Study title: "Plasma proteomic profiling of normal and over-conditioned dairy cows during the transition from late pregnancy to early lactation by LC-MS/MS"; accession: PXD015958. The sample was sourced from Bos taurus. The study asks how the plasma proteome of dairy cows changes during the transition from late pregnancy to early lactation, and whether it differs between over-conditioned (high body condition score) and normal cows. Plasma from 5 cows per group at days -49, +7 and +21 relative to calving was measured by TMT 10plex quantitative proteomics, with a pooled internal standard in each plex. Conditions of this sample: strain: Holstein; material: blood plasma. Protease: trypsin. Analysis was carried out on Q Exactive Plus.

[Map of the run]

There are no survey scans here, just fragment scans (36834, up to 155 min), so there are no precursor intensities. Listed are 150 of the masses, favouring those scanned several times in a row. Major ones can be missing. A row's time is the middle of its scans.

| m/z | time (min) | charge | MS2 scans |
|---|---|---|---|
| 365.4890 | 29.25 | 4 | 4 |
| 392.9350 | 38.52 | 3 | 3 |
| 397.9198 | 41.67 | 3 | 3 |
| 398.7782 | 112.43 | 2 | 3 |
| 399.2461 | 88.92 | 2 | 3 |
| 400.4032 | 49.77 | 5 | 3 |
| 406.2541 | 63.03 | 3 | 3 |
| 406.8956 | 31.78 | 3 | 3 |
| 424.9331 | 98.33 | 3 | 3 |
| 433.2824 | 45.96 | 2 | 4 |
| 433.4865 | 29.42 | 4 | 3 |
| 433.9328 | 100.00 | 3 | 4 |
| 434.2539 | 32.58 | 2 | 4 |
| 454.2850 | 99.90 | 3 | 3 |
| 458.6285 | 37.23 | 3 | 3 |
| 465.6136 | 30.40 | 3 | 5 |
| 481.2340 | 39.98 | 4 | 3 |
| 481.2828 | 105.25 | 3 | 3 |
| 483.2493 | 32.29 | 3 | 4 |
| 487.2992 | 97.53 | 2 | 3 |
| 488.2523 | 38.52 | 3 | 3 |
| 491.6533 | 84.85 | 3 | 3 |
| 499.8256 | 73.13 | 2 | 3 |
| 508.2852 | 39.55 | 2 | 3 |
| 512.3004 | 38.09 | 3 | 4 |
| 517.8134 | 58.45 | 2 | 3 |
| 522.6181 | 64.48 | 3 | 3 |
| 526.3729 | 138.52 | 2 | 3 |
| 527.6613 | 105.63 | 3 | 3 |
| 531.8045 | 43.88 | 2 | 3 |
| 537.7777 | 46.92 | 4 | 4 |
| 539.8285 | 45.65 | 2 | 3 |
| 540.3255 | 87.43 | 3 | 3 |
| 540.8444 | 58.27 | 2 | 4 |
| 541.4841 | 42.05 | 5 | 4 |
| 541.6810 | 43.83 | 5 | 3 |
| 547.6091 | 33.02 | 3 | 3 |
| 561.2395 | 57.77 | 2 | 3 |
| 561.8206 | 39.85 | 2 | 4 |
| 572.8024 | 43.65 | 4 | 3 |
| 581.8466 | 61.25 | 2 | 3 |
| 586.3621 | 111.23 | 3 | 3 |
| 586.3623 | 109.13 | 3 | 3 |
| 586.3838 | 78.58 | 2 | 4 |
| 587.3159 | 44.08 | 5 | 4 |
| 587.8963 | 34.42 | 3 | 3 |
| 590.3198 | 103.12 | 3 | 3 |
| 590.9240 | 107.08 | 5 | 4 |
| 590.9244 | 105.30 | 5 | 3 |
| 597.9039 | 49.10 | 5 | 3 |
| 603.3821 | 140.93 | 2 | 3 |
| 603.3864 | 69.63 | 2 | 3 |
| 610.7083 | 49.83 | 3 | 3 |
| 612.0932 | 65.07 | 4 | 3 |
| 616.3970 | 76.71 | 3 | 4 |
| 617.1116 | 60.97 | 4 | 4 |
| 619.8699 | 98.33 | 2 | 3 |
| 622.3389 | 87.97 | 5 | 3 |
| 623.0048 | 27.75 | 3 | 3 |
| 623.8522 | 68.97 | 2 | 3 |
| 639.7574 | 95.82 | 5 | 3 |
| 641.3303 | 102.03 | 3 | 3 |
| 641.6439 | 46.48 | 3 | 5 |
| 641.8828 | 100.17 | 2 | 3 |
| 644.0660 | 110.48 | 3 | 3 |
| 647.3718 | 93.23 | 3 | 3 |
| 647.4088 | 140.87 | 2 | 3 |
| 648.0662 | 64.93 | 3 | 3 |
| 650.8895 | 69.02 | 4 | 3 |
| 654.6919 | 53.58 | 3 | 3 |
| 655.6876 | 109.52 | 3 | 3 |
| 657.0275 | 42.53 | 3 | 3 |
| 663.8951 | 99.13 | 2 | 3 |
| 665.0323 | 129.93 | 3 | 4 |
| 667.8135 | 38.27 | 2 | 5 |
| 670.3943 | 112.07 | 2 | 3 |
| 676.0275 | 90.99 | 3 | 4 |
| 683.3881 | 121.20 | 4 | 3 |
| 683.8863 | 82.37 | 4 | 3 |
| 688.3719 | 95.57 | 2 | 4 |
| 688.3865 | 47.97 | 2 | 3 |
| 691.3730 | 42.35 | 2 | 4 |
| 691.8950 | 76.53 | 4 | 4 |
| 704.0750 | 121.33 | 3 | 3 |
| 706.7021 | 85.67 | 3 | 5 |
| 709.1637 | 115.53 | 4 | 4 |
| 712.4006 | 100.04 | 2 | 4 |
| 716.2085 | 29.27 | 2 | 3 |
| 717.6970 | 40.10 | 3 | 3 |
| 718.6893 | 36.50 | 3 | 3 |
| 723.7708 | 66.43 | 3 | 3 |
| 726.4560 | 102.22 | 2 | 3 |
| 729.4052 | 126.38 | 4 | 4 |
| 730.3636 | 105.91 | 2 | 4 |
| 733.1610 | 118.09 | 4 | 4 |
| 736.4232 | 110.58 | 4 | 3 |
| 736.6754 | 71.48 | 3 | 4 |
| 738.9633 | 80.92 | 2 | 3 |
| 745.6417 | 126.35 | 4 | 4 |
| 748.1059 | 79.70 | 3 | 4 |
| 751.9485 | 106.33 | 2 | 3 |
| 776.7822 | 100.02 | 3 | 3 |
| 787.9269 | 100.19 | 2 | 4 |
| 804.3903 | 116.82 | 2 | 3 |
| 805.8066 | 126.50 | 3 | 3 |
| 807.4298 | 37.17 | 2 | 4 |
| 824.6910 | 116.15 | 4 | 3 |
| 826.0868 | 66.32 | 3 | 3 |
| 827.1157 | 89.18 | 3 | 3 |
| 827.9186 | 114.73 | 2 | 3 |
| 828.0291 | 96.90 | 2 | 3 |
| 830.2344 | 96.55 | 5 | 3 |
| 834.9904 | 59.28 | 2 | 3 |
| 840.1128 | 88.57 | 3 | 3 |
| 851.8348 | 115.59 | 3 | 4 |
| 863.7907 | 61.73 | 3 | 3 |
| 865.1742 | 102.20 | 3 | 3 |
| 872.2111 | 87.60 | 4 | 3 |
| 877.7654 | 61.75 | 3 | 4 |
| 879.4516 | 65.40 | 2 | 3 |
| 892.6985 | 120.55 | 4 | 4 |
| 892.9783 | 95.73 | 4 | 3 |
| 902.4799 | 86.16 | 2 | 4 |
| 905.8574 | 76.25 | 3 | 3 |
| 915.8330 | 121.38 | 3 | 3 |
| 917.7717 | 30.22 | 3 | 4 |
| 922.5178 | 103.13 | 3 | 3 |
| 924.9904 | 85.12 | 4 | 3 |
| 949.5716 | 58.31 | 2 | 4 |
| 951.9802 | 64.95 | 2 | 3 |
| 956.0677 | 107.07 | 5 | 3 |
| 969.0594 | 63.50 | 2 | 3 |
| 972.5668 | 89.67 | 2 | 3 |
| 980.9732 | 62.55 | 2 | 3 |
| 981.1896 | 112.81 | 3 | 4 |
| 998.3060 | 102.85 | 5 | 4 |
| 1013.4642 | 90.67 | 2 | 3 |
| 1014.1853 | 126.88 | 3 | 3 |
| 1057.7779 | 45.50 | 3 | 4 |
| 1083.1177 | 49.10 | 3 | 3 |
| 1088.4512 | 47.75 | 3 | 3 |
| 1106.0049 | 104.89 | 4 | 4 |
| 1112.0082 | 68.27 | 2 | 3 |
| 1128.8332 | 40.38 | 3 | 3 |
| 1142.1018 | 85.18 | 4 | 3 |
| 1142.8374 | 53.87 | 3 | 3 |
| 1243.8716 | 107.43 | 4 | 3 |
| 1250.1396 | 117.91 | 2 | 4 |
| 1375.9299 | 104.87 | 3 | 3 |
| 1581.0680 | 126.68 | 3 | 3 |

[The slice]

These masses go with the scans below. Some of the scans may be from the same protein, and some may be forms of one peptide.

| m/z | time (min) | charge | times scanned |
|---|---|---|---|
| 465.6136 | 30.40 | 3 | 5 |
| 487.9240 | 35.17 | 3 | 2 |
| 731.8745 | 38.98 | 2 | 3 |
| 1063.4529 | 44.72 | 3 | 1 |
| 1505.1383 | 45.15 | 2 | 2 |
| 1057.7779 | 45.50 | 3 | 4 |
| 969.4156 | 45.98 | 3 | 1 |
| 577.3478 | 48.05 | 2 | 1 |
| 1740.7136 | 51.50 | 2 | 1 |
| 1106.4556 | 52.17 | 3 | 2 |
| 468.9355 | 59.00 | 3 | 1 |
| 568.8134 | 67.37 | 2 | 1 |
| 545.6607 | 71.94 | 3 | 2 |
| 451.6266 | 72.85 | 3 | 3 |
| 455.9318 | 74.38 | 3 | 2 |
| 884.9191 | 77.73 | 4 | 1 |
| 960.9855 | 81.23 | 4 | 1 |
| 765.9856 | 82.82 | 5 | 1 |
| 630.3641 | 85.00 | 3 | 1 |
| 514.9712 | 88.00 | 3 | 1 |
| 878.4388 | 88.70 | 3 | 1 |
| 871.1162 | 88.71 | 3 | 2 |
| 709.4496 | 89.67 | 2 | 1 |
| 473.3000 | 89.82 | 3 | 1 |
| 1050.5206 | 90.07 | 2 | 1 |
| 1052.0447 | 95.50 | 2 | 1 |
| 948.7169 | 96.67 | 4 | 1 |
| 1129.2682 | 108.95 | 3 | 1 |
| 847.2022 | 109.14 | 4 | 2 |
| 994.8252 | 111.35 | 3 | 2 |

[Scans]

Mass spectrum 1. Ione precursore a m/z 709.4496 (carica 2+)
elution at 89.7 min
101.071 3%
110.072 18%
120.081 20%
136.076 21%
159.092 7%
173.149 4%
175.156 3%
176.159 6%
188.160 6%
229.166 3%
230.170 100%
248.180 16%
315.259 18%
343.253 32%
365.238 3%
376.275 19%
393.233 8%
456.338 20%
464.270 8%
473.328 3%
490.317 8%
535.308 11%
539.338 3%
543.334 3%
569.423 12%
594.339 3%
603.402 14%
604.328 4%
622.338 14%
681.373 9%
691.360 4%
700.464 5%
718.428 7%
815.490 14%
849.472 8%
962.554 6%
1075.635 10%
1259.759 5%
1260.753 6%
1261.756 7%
Assignment: (tmt)-ILLMDLNK(tmt)
Probability: 0.99
Peak annotations:
  376.275 y1
  490.317 y2
  603.402 y3
  718.428 y4
  849.472 y5
  962.554 y6
  1075.635 y7
  343.253 b1
  456.338 b2
  569.423 b3
  700.464 b4
  815.490 b5
  315.259 a1
  230.170 tag ion

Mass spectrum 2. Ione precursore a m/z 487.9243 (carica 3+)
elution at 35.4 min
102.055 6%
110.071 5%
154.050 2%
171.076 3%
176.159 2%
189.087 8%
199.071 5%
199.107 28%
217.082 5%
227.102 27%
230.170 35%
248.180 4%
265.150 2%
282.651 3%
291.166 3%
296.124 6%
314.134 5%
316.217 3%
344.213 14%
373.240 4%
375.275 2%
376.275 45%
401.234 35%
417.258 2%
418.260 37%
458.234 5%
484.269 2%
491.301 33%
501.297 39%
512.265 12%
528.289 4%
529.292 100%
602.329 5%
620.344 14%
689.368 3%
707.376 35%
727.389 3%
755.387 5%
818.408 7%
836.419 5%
Assignment: (tmt)-NGQPESEDK(tmt)
Probability: 0.99
Peak annotations:
  376.275 y1
  491.301 y2
  620.344 y3
  707.376 y4
  836.419 y5
  344.213 b1
  401.234 b2
  529.292 b3
  755.387 b5
  602.329 y3-H2O
  689.368 y4-H2O
  818.408 y5-H2O
  458.234 y6-H2O++
  512.265 b3-NH3
  316.217 a1
  373.240 a2
  501.297 a3
  727.389 a5
  189.087 int(ES-CO)
  199.071 int(ES-H2O)
  199.107 int(PE-CO)
  217.082 int(ES)
  227.102 int(PE)
  296.124 int(PES-H2O)
  314.134 int(PES)
  102.055 E immonium
  230.170 tag ion

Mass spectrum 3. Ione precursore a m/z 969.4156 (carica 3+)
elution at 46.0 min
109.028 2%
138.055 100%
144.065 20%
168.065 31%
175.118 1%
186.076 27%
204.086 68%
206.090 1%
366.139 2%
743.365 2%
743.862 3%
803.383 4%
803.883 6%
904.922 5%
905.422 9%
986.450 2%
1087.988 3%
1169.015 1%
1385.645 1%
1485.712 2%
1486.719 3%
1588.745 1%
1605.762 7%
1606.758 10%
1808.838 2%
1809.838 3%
Assignment: not identified

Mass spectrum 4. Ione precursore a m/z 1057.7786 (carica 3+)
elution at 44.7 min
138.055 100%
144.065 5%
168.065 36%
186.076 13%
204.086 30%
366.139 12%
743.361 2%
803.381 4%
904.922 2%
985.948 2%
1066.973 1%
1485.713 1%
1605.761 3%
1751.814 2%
Assignment: no confident match

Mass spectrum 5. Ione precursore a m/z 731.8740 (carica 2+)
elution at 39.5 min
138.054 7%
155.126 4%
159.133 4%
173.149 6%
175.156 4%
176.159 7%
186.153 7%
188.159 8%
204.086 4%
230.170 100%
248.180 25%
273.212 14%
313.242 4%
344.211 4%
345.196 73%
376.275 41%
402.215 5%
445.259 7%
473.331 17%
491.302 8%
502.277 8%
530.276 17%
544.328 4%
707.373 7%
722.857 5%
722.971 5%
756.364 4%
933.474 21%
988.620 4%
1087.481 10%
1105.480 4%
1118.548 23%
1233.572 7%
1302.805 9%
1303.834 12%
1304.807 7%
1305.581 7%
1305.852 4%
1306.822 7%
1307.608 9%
Against scan 2, the neutral mass is about 0.98 Da heavier. Shared peaks include that scan's y1, y2 and y4. Shifted by that mass: scan 2's b1 to 345.196, b2 to 402.215, b3 to 530.276, b5 to 756.364.
Assignment: (tmt)-N(deam)GQPESEDK(tmt)
Probability: 0.99
Peak annotations:
  376.275 y1
  491.302 y2
  707.373 y4
  933.474 y6
  1118.548 y8
  345.196 b1
  402.215 b2
  530.276 b3
  756.364 b5
  1087.481 b8
  502.277 a3
  722.857 parent-H2O++
  230.170 tag ion

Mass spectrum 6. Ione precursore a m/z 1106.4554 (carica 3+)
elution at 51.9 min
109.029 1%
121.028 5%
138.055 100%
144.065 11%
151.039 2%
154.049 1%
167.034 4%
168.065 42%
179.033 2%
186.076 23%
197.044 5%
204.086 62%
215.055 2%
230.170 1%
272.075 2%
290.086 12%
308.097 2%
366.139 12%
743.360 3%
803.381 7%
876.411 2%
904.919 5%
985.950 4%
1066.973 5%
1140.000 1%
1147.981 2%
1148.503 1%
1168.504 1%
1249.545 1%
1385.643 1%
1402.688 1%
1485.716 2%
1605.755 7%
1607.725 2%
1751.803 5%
Assignment: unidentified

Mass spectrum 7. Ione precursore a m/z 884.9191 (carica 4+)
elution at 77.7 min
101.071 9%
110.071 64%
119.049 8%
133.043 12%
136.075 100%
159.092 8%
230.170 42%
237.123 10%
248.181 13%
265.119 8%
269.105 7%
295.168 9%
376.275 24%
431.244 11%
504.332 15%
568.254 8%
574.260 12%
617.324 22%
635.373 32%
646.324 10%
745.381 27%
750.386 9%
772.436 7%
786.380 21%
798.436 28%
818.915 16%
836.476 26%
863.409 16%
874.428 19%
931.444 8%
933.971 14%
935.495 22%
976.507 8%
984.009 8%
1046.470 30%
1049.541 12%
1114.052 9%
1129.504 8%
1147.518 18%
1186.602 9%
Assignment: (tmt)-NSWQEGDTYTC(cam)VVMHE(me)ALHNH(ox)YTQK(tmt)
Probability: 0.15
Also possible: (tmt)-NSWQEGDTYTC(cam)VVMHE(me)ALH(ox)NHYTQK(tmt) 0.10; (tmt)-NSWQEGDTYTC(cam)VVMH(ox)E(me)ALHNHYTQK(tmt) 0.05
Localization is not certain.
Peak annotations (top candidate):
  376.275 y1
  504.332 y2
  750.386 y10++
  818.915 y11++
  933.971 y13++
  1114.052 y16++
  431.244 b2
  617.324 b3
  745.381 b4
  874.428 b5
  931.444 b6
  1046.470 b7
  1147.518 b8
  1129.504 b8-H2O
  237.123 int(TY-CO)
  265.119 int(TY)
  269.105 int(MH)
  101.071 Q immonium
  110.071 H immonium
  133.043 C(cam) immonium
  136.075 Y immonium
  159.092 W immonium
  230.170 tag ion

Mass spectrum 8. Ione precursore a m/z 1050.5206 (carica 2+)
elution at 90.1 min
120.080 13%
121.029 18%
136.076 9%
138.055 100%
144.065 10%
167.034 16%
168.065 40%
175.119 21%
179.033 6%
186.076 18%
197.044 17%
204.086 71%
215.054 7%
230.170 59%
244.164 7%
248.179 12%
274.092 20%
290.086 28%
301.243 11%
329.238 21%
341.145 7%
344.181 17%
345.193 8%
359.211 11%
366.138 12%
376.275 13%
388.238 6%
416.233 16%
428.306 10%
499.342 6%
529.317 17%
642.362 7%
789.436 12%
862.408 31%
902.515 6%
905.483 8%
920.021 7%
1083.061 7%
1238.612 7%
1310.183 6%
Assignment: (tmt)-VVASGFDFAN(deam)GISMSPDR
Probability: 0.70
Peak annotations:
  175.119 y1
  862.408 y8
  329.238 b1
  428.306 b2
  499.342 b3
  905.483 b7
  1238.612 b10
  301.243 a1
  120.080 F immonium
  230.170 tag ion

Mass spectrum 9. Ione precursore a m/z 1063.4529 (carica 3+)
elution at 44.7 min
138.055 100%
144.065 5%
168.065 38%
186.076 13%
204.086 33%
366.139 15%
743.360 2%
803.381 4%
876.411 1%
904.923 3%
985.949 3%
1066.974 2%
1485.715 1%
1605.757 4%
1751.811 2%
Assignment: no peptide assigned

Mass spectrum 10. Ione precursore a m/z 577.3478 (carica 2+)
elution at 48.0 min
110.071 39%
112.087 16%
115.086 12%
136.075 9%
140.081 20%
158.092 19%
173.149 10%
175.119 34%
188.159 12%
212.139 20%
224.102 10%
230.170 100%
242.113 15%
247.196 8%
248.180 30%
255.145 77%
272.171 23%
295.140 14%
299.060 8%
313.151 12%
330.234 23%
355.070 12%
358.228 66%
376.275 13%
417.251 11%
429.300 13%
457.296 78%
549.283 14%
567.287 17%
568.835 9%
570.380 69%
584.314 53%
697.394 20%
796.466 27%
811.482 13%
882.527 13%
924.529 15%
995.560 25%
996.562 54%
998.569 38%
Assignment: (tmt)-QVIPGSAPR
Probability: 0.99
Peak annotations:
  175.119 y1
  272.171 y2
  584.314 y6
  697.394 y7
  796.466 y8
  358.228 b1
  457.296 b2
  570.380 b3
  811.482 b6
  882.527 b7
  158.092 y1-NH3
  255.145 y2-NH3
  567.287 y6-NH3
  330.234 a1
  429.300 a2
  568.835 parent-NH3++
  224.102 int(PGS-H2O)
  242.113 int(PGS)
  313.151 int(PGSA)
  112.087 R-NH3 immonium
  230.170 tag ion

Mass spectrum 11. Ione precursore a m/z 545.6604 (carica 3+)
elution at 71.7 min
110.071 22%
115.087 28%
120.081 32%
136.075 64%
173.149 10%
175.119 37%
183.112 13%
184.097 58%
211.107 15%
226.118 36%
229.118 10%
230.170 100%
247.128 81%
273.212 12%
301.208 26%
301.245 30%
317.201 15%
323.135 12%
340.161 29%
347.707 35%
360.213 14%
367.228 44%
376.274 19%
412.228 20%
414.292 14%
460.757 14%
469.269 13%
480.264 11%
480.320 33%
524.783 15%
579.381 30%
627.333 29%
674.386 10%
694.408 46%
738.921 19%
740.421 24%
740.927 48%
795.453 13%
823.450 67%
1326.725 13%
Assignment: (tmt)-SYFLYSK(tmt)LR
Probability: 0.99
Peak annotations:
  175.119 y1
  317.201 b1
  480.264 b2
  627.333 b3
  740.421 b4
  674.386 b7++
  120.081 F immonium
  136.075 Y immonium
  230.170 tag ion

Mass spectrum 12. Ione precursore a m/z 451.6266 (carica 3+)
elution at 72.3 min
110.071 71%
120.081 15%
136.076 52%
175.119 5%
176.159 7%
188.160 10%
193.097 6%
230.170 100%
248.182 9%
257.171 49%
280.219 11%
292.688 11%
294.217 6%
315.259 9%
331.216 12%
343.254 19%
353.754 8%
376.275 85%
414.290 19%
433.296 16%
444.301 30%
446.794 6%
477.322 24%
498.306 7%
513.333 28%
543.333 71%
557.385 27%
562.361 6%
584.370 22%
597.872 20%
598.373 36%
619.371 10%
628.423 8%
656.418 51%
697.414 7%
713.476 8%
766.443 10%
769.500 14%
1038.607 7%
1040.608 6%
Assignment: (tmt)-IAELLAHK(tmt)
Probability: 0.99
Peak annotations:
  376.275 y1
  513.333 y2
  257.171 y2++
  584.370 y3
  292.688 y3++
  343.254 b1
  414.290 b2
  543.333 b3
  656.418 b4
  769.500 b5
  315.259 a1
  628.423 a4
  110.071 H immonium
  230.170 tag ion

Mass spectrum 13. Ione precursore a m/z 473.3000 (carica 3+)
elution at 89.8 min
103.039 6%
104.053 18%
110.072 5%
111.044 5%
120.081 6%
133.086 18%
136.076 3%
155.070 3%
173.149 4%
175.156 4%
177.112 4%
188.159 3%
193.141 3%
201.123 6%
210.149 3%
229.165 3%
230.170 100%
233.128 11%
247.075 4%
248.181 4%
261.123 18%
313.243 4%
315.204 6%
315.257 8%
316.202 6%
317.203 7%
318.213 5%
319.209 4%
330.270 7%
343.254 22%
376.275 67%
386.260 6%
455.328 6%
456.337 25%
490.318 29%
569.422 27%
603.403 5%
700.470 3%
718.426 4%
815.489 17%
The same neutral mass as scan 1, in a different charge state and at about the same time. The peaks in common include that scan's b1, b2, b3, b5, y1, y2, y3 and y4.
Assignment: (tmt)-ILLMDLNK(tmt)
Probability: 0.99
Peak annotations:
  376.275 y1
  490.318 y2
  603.403 y3
  718.426 y4
  343.254 b1
  456.337 b2
  569.422 b3
  815.489 b5
  315.257 a1
  247.075 int(MD)
  104.053 M immonium
  230.170 tag ion

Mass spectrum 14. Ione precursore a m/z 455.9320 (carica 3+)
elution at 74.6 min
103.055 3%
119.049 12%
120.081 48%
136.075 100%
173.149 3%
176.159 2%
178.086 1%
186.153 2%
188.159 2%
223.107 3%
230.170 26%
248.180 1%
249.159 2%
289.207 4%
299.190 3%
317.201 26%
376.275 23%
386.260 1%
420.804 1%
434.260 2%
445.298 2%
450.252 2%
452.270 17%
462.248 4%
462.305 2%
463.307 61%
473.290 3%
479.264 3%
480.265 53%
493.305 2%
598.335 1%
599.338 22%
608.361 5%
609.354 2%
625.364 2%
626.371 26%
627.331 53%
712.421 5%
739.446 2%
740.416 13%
Relative to scan 11, the neutral mass is about 269.19 Da lighter. Recurring here: scan 11's b1, b2, b3 and b4.
Assignment: (tmt)-SYFLYSK(tmt)
Probability: 0.99
Peak annotations:
  376.275 y1
  463.307 y2
  626.371 y3
  317.201 b1
  480.265 b2
  627.331 b3
  740.416 b4
  445.298 y2-H2O
  608.361 y3-H2O
  289.207 a1
  452.270 a2
  599.338 a3
  712.421 a4
  450.252 parent-NH3+++
  120.081 F immonium
  136.075 Y immonium
  230.170 tag ion

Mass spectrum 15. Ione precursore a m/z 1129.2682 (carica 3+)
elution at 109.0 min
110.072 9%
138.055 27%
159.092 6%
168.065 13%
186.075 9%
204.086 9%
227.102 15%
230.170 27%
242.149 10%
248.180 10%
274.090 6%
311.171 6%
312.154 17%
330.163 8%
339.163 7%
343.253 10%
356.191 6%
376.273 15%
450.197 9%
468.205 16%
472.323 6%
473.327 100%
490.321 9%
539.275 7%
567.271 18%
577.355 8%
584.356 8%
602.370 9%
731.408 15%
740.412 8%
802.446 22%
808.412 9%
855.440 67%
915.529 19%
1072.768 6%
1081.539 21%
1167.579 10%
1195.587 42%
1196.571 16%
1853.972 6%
Assignment: (tmt)-IFSYDPENPPGSEVLQIQNILAEEPK(tmt)
Probability: 0.99
Peak annotations:
  376.273 y1
  473.327 y2
  602.370 y3
  731.408 y4
  802.446 y5
  915.529 y6
  343.253 b1
  490.321 b2
  577.355 b3
  740.412 b4
  855.440 b5
  1081.539 b7
  1195.587 b8
  584.356 y3-H2O
  1167.579 a8
  227.102 int(PE)
  242.149 int(LQ)
  339.163 int(PPGS)
  356.191 int(IQN)
  468.205 int(PPGSE)
  567.271 int(PPGSEV)
  230.170 tag ion

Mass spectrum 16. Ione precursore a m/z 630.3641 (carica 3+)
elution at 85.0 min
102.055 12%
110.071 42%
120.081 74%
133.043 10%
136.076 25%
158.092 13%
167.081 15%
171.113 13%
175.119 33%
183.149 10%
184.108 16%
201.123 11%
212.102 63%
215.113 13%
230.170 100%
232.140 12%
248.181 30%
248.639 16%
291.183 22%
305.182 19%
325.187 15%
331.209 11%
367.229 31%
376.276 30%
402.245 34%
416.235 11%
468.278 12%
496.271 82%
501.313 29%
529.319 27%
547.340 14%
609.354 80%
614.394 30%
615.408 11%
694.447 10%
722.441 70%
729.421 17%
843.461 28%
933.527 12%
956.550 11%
Assignment: (tmt)-HELLPNLNDLVAVGR
Probability: 0.99
Peak annotations:
  175.119 y1
  232.140 y2
  331.209 y3
  402.245 y4
  501.313 y5
  614.394 y6
  729.421 y7
  843.461 y8
  956.550 y9
  367.229 b1
  496.271 b2
  248.639 b2++
  609.354 b3
  305.182 b3++
  722.441 b4
  933.527 b6
  158.092 y1-NH3
  215.113 y2-NH3
  468.278 a2
  694.447 a4
  171.113 int(VA)
  184.108 int(PN-CO)
  212.102 int(PN)
  325.187 int(LPN)
  102.055 E immonium
  110.071 H immonium
  230.170 tag ion

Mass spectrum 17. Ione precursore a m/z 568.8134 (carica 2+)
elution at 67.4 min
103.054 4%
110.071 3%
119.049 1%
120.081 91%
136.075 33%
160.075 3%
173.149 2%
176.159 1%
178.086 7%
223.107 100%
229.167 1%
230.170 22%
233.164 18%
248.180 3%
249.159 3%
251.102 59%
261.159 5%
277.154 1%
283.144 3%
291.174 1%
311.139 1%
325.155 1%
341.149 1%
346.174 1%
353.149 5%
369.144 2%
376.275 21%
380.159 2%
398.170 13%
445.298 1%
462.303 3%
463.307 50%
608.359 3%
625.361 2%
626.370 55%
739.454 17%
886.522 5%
Compared with scan 14, this peptide measures about 229.16 Da lighter. Recurring here: that scan's y1, y2 and y3. Moved by the same mass: scan 14's b2 to 251.102, b3 to 398.170.
Assignment: SYFLYSK(tmt)
Probability: 0.99
Peak annotations:
  376.275 y1
  463.307 y2
  626.370 y3
  739.454 y4
  886.522 y5
  251.102 b2
  398.170 b3
  445.298 y2-H2O
  608.359 y3-H2O
  380.159 b3-H2O
  223.107 a2
  233.164 int(FL-CO)
  249.159 int(LY-CO)
  261.159 int(FL)
  277.154 int(LY)
  283.144 int(YF-CO)
  311.139 int(YF)
  120.081 F immonium
  136.075 Y immonium
  230.170 tag ion

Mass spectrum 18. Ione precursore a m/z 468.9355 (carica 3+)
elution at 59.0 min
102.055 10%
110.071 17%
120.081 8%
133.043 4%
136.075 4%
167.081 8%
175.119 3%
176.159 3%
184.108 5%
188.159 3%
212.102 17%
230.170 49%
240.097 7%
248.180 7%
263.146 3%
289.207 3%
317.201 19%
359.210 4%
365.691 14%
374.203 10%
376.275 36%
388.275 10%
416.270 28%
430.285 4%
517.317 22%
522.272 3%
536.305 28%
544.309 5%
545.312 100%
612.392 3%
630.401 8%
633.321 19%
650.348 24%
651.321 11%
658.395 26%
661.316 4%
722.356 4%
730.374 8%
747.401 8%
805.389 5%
Assignment: (tmt)-SVELPNC(cam)K(tmt)
Probability: 0.99
Peak annotations:
  376.275 y1
  536.305 y2
  650.348 y3
  747.401 y4
  374.203 y4++
  317.201 b1
  416.270 b2
  545.312 b3
  658.395 b4
  633.321 y3-NH3
  730.374 y4-NH3
  365.691 y4-NH3++
  289.207 a1
  388.275 a2
  517.317 a3
  630.401 a4
  184.108 int(PN-CO)
  212.102 int(PN)
  102.055 E immonium
  133.043 C(cam) immonium
  230.170 tag ion

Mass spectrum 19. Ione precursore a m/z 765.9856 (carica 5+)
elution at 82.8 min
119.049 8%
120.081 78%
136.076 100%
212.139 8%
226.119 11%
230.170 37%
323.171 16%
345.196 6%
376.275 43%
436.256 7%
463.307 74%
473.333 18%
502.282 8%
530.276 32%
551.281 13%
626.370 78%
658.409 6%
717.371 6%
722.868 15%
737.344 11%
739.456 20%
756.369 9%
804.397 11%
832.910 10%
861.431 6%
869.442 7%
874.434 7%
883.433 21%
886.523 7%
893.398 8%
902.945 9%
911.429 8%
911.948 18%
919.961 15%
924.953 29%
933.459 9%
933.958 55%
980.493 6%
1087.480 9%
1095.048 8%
Relative to scan 5, this peptide measures about 2363.16 Da heavier. The peaks in common include scan 5's b1, b3, b5, b8 and y1.
Assignment: (tmt)-N(deam)GQPESEDK(tmt)YGTTPPQLDADSSYFLYSK(tmt)
Probability: 0.98
Peak annotations:
  376.275 y1
  463.307 y2
  626.370 y3
  739.456 y4
  886.523 y5
  980.493 y15++
  345.196 b1
  530.276 b3
  756.369 b5
  1087.480 b8
  722.868 b9++
  804.397 b10++
  832.910 b11++
  883.433 b12++
  933.958 b13++
  1095.048 b16++
  874.434 b12-H2O++
  924.953 b13-H2O++
  502.282 a3
  226.119 int(QP)
  323.171 int(PPQ)
  436.256 int(PPQL)
  551.281 int(PPQLD)
  120.081 F immonium
  136.076 Y immonium
  230.170 tag ion

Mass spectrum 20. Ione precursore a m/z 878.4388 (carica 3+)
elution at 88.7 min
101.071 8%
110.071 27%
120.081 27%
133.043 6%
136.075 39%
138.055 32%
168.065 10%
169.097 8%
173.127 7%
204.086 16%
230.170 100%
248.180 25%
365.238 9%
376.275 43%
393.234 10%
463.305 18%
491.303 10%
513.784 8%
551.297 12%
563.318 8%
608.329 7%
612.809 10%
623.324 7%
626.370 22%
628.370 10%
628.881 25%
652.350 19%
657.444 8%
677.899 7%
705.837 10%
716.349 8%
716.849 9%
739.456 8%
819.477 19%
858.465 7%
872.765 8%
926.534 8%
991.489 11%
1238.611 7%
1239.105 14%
Assignment: (tmt)-YGTTPPQLDADSSYFLYSK(tmt), carrying a sodium ion in place of a proton (+21.982 Da) at an undetermined site
Probability: 0.40
Peak annotations:
  376.275 y1
  463.305 y2
  626.370 y3
  739.456 y4
  716.349 y10++
  991.489 y15++
  393.234 b1
  551.297 b3
  652.350 b4
  365.238 a1
  872.765 parent-NH3+++
  101.071 Q immonium
  120.081 F immonium
  136.075 Y immonium
  230.170 tag ion
  716.849 y10++ 13C

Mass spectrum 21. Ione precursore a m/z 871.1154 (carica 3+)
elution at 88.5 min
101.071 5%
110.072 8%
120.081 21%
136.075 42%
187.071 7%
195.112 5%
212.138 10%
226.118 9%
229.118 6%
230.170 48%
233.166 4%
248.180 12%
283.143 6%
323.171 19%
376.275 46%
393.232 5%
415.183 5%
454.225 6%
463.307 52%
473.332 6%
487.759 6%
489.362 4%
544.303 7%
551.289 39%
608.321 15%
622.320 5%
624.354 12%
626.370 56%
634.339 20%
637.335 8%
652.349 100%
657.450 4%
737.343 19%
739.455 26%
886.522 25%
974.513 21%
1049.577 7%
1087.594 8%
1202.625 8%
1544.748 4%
Compared with scan 14, the neutral mass is about 1245.55 Da heavier. The peaks in common include that scan's y1, y2 and y3.
Assignment: (tmt)-YGTTPPQLDADSSYFLYSK(tmt)
Probability: 0.99
Peak annotations:
  376.275 y1
  463.307 y2
  626.370 y3
  739.455 y4
  886.522 y5
  1049.577 y6
  393.232 b1
  652.349 b4
  974.513 b7
  1087.594 b8
  1202.625 b9
  634.339 b4-H2O
  1544.748 b13-H2O
  624.354 a4
  187.071 int(DA)
  195.112 int(PP)
  226.118 int(PQ)
  229.118 int(LD)
  323.171 int(PPQ)
  415.183 int(LDAD)
  622.320 int(PPQLDA)
  101.071 Q immonium
  120.081 F immonium
  136.075 Y immonium
  230.170 tag ion

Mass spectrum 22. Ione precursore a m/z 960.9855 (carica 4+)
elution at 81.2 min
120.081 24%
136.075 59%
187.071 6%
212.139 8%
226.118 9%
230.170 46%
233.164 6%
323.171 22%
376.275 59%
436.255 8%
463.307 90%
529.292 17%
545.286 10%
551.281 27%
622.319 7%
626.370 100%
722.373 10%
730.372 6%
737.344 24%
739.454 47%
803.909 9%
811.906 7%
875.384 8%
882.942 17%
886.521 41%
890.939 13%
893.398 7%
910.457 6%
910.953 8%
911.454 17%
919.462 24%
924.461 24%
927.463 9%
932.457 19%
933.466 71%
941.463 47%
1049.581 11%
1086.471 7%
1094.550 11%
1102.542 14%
Assignment: (tmt)-NGQPESEDK(tmt)YGTTP(ox)PQLDADSSYFLYSK(tmt)
Probability: 0.15
Also possible: (tmt)-NGQPESEDK(tmt)YGTTPP(ox)QLDADSSYFLYSK(tmt) 0.15; (tmt)-NGQP(ox)ESEDK(tmt)YGTTPPQLDADSSYFLYSK(tmt) 0.10
Localization is not certain.
Peak annotations (top candidate):
  376.275 y1
  463.307 y2
  626.370 y3
  739.454 y4
  886.521 y5
  1049.581 y6
  529.292 b3
  722.373 b9++
  803.909 b10++
  882.942 b12++
  933.466 b13++
  1102.542 b16++
  924.461 b13-H2O++
  187.071 int(DA)
  226.118 int(QP)
  120.081 F immonium
  136.075 Y immonium
  230.170 tag ion

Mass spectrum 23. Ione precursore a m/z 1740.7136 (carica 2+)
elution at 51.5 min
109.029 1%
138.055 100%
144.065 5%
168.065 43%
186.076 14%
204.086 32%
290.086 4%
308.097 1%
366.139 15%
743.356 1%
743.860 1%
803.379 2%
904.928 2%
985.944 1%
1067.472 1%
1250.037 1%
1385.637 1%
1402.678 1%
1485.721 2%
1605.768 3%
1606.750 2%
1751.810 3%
Assignment: none found

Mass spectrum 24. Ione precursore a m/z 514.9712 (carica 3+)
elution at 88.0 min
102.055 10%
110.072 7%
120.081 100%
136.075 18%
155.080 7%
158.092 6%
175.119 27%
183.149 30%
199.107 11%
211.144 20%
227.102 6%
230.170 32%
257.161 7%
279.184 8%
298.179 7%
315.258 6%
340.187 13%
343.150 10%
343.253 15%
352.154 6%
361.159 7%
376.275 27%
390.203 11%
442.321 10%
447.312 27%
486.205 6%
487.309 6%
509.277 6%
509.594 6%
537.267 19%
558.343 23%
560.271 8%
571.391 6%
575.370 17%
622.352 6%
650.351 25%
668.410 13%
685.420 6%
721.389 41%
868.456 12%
Assignment: (tmt)-C(cam)FLAFVQAK(tmt) as its M+1 isotope
Probability: 0.99
Peak annotations:
  376.275 y1
  447.312 y2
  575.370 y3
  390.203 b1
  537.267 b2
  650.351 b3
  721.389 b4
  868.456 b5
  558.343 y3-NH3
  509.277 a2
  622.352 a3
  120.081 F immonium
  230.170 tag ion

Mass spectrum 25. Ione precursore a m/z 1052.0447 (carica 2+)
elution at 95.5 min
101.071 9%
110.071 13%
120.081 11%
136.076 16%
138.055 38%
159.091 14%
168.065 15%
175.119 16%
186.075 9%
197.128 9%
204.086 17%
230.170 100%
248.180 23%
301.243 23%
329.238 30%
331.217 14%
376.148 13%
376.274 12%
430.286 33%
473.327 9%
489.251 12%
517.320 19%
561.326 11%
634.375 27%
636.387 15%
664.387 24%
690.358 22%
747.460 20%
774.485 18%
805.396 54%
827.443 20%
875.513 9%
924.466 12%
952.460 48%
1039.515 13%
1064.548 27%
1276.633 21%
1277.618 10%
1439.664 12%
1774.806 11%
Assignment: (tmt)-VTSFYPDYIAVEWQR
Probability: 0.99
Peak annotations:
  175.119 y1
  489.251 y3
  1064.548 y8
  1276.633 y10
  329.238 b1
  430.286 b2
  517.320 b3
  664.387 b4
  827.443 b5
  1039.515 b7
  301.243 a1
  636.387 a4
  376.148 int(YPD)
  101.071 Q immonium
  120.081 F immonium
  136.076 Y immonium
  159.091 W immonium
  230.170 tag ion

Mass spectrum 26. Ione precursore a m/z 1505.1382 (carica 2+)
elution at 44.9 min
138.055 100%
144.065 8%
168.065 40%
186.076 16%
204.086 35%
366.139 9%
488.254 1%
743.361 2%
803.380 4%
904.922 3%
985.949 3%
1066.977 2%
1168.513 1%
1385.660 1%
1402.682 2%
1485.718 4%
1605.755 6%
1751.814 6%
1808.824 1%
Assignment: unknown

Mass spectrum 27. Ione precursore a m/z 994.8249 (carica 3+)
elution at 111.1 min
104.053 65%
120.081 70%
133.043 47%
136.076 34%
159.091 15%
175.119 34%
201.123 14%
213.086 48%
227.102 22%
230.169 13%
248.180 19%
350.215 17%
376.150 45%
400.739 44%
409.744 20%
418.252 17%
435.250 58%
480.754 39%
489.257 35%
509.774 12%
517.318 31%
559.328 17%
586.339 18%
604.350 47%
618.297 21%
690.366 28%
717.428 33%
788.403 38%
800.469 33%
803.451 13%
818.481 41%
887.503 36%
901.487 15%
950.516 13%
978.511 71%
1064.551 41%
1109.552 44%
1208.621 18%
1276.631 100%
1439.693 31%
Compared with scan 25, the neutral mass is about 879.38 Da heavier. Recurring here: that scan's y1, y3, y8 and y10. Moved by the same mass: scan 25's b1 to 1208.621 (b9 here).
Assignment: (tmt)-STVSLTC(cam)MVTSFYPDYIAVEWQR
Probability: 0.99
Peak annotations:
  175.119 y1
  489.257 y3
  618.297 y4
  788.403 y6
  901.487 y7
  1064.551 y8
  1276.631 y10
  1439.693 y11
  418.252 b2
  517.318 b3
  604.350 b4
  717.428 b5
  818.481 b6
  978.511 b7
  1109.552 b8
  1208.621 b9
  586.339 b4-H2O
  800.469 b6-H2O
  950.516 a7
  201.123 int(TV)
  213.086 int(PD)
  376.150 int(YPD)
  104.053 M immonium
  120.081 F immonium
  133.043 C(cam) immonium
  136.076 Y immonium
  159.091 W immonium
  230.169 tag ion

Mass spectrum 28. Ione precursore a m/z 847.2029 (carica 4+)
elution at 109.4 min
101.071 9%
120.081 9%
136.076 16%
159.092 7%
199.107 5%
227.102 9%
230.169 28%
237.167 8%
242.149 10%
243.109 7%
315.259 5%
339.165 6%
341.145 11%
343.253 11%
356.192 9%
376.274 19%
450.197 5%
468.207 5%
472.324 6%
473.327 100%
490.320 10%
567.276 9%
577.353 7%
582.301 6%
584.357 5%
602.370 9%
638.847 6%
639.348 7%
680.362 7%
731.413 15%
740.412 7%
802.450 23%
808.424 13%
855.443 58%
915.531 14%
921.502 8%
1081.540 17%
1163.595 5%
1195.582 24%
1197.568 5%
The same neutral mass as scan 15, in a different charge state and at about the same time. Recurring here: scan 15's b7, b8, y1, y2, y3, y4, y5 and y6.
Assignment: (tmt)-IFSYDPENPPGSEVLQIQNILAEEPK(tmt)
Probability: 0.99
Peak annotations:
  376.274 y1
  473.327 y2
  237.167 y2++
  602.370 y3
  731.413 y4
  802.450 y5
  915.531 y6
  343.253 b1
  490.320 b2
  577.353 b3
  740.412 b4
  855.443 b5
  1081.540 b7
  1195.582 b8
  584.357 y3-H2O
  315.259 a1
  199.107 int(PE-CO)
  227.102 int(PE)
  242.149 int(LQ)
  243.109 int(QN)
  339.165 int(PPGS)
  341.145 int(PEN)
  356.192 int(IQN)
  468.207 int(PPGSE)
  567.276 int(PPGSEV)
  101.071 Q immonium
  120.081 F immonium
  136.076 Y immonium
  230.169 tag ion

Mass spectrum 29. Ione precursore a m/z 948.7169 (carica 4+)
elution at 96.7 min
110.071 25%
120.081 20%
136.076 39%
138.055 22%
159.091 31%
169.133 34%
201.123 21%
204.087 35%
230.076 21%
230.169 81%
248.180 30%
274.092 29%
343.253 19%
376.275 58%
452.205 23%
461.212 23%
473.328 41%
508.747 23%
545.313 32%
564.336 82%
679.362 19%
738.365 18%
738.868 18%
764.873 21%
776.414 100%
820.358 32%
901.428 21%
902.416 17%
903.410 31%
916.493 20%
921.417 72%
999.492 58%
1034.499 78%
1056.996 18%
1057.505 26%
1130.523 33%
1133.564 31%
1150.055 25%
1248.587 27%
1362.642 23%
Assignment: (tmt)-SLDC(cam)DTLVDNISVDPVTGDLWVGC(cam)H(ox)PNGMK(tmt) as its M+3 isotope
Probability: 0.35
Also possible: (tmt)-SLDC(cam)DTLVDNISVDPVTGDLW(ox)VGC(cam)HPNGMK(tmt) as its M+3 isotope 0.20; (tmt)-SLDC(cam)DTLVDNISVDPVTGDLWVGC(cam)HP(ox)NGMK(tmt) as its M+3 isotope 0.20; (tmt)-SLDC(cam)DTLVDNISVDP(ox)VTGDLWVGC(cam)HPNGMK(tmt) as its M+3 isotope 0.15
Localization is not certain.
Peak annotations (top candidate):
  376.275 y1
  564.336 y3
  545.313 b3
  820.358 b5
  921.417 b6
  1034.499 b7
  1133.564 b8
  1248.587 b9
  1362.642 b10
  903.410 b6-H2O
  110.071 H immonium
  159.091 W immonium
  230.169 tag ion

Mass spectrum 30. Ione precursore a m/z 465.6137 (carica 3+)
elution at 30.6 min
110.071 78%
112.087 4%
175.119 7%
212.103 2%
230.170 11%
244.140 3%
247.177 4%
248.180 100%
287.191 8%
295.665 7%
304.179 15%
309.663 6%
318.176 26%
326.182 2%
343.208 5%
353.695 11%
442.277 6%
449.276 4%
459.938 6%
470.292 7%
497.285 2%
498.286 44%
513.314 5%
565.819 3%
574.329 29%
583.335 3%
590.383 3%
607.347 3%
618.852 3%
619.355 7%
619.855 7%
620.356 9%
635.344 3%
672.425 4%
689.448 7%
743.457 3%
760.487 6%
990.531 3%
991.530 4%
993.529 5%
Assignment: (tmt)-MNASREVK(tmt) as its M+2 isotope
Probability: 0.25
Also possible: (tmt)-GPRAPWRPAR as its M+2 isotope 0.25
More than one sequence is compatible with the scan.
Peak annotations (top candidate):
  760.487 y4
  743.457 y4-NH3
  112.087 R-NH3 immonium
  230.170 tag ion

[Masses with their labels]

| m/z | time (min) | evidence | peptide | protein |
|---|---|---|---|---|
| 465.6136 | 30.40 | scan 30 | (tmt)-MNASREVK(tmt) as its M+2 isotope (only a guess) | PON1, if the peptide is right |
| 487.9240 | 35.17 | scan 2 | (tmt)-NGQPESEDK(tmt) | Ig-like domain-containing protein (A0A3Q1M3L6) |
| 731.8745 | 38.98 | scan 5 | (tmt)-N(deam)GQPESEDK(tmt) | Ig-like domain-containing protein (A0A3Q1M3L6) |
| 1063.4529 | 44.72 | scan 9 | not assigned | - |
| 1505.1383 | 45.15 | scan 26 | not assigned | - |
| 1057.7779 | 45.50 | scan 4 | not assigned | - |
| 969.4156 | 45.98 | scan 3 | not assigned | - |
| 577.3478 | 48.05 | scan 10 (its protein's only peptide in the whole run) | (tmt)-QVIPGSAPR | Ig lamda chain variable region (A0A6B9SBN3) (rests on one peptide) |
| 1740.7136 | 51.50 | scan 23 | not assigned | - |
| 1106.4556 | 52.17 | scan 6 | not assigned | - |
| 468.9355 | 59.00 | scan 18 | (tmt)-SVELPNC(cam)K(tmt) | PON1 |
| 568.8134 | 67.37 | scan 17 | SYFLYSK(tmt) | Ig-like domain-containing protein (A0A3Q1M3L6) |
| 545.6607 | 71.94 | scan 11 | (tmt)-SYFLYSK(tmt)LR | Ig-like domain-containing protein (A0A3Q1M3L6) |
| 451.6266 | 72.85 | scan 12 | (tmt)-IAELLAHK(tmt) | PON1 |
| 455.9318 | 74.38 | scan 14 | (tmt)-SYFLYSK(tmt) | Ig-like domain-containing protein (A0A3Q1M3L6) |
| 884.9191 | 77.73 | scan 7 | (tmt)-NSWQEGDTYTC(cam)VVMHE(me)ALHNH(ox)YTQK(tmt) (only a guess) | Ig-like domain-containing protein (A0A3Q1M3L6), if the peptide is right |
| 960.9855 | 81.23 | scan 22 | (tmt)-NGQPESEDK(tmt)YGTTP(ox)PQLDADSSYFLYSK(tmt) (only a guess) | Ig-like domain-containing protein (A0A3Q1M3L6), if the peptide is right |
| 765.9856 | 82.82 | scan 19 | (tmt)-N(deam)GQPESEDK(tmt)YGTTPPQLDADSSYFLYSK(tmt) | Ig-like domain-containing protein (A0A3Q1M3L6) |
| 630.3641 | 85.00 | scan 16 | (tmt)-HELLPNLNDLVAVGR | PON1 |
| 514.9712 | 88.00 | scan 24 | (tmt)-C(cam)FLAFVQAK(tmt) as its M+1 isotope | CLEC3B |
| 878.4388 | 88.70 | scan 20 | (tmt)-YGTTPPQLDADSSYFLYSK(tmt), carrying a sodium ion in place of a proton (+21.982 Da) at an undetermined site (only a guess) | Ig-like domain-containing protein (A0A3Q1M3L6), if the peptide is right |
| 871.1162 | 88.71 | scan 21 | (tmt)-YGTTPPQLDADSSYFLYSK(tmt) | Ig-like domain-containing protein (A0A3Q1M3L6) |
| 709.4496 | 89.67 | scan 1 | (tmt)-ILLMDLNK(tmt) | PON1 |
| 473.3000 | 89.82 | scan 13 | (tmt)-ILLMDLNK(tmt) | PON1 |
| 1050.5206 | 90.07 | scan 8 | (tmt)-VVASGFDFAN(deam)GISMSPDR (uncertain) | PON1, if the peptide is right |
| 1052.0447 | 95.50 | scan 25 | (tmt)-VTSFYPDYIAVEWQR | Ig-like domain-containing protein (A0A3Q1M3L6) |
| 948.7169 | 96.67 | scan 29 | (tmt)-SLDC(cam)DTLVDNISVDPVTGDLWVGC(cam)H(ox)PNGMK(tmt) as its M+3 isotope (site uncertain) | PON1 |
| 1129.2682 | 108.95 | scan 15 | (tmt)-IFSYDPENPPGSEVLQIQNILAEEPK(tmt) | PON1 |
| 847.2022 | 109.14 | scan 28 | (tmt)-IFSYDPENPPGSEVLQIQNILAEEPK(tmt) | PON1 |
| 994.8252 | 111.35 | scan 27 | (tmt)-STVSLTC(cam)MVTSFYPDYIAVEWQR | Ig-like domain-containing protein (A0A3Q1M3L6) |

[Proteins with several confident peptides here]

- Scans 1, 12, 13, 15, 16, 18, 28 and 29: 6 peptides of Paraoxonase (PON1, Q2KIW1). These scans cover residues 36-43, 85-92, 161-175, 237-244 and 261-316 of its 355 residues. Scans 8 and 30 may belong here too.
- Scans 2, 5, 11, 14, 17, 19, 21, 25 and 27: 7 peptides of Ig-like domain-containing protein (A0A3Q1M3L6). These scans cover residues 267-319 of its 425 residues. Scans 7, 20 and 22 may belong here too.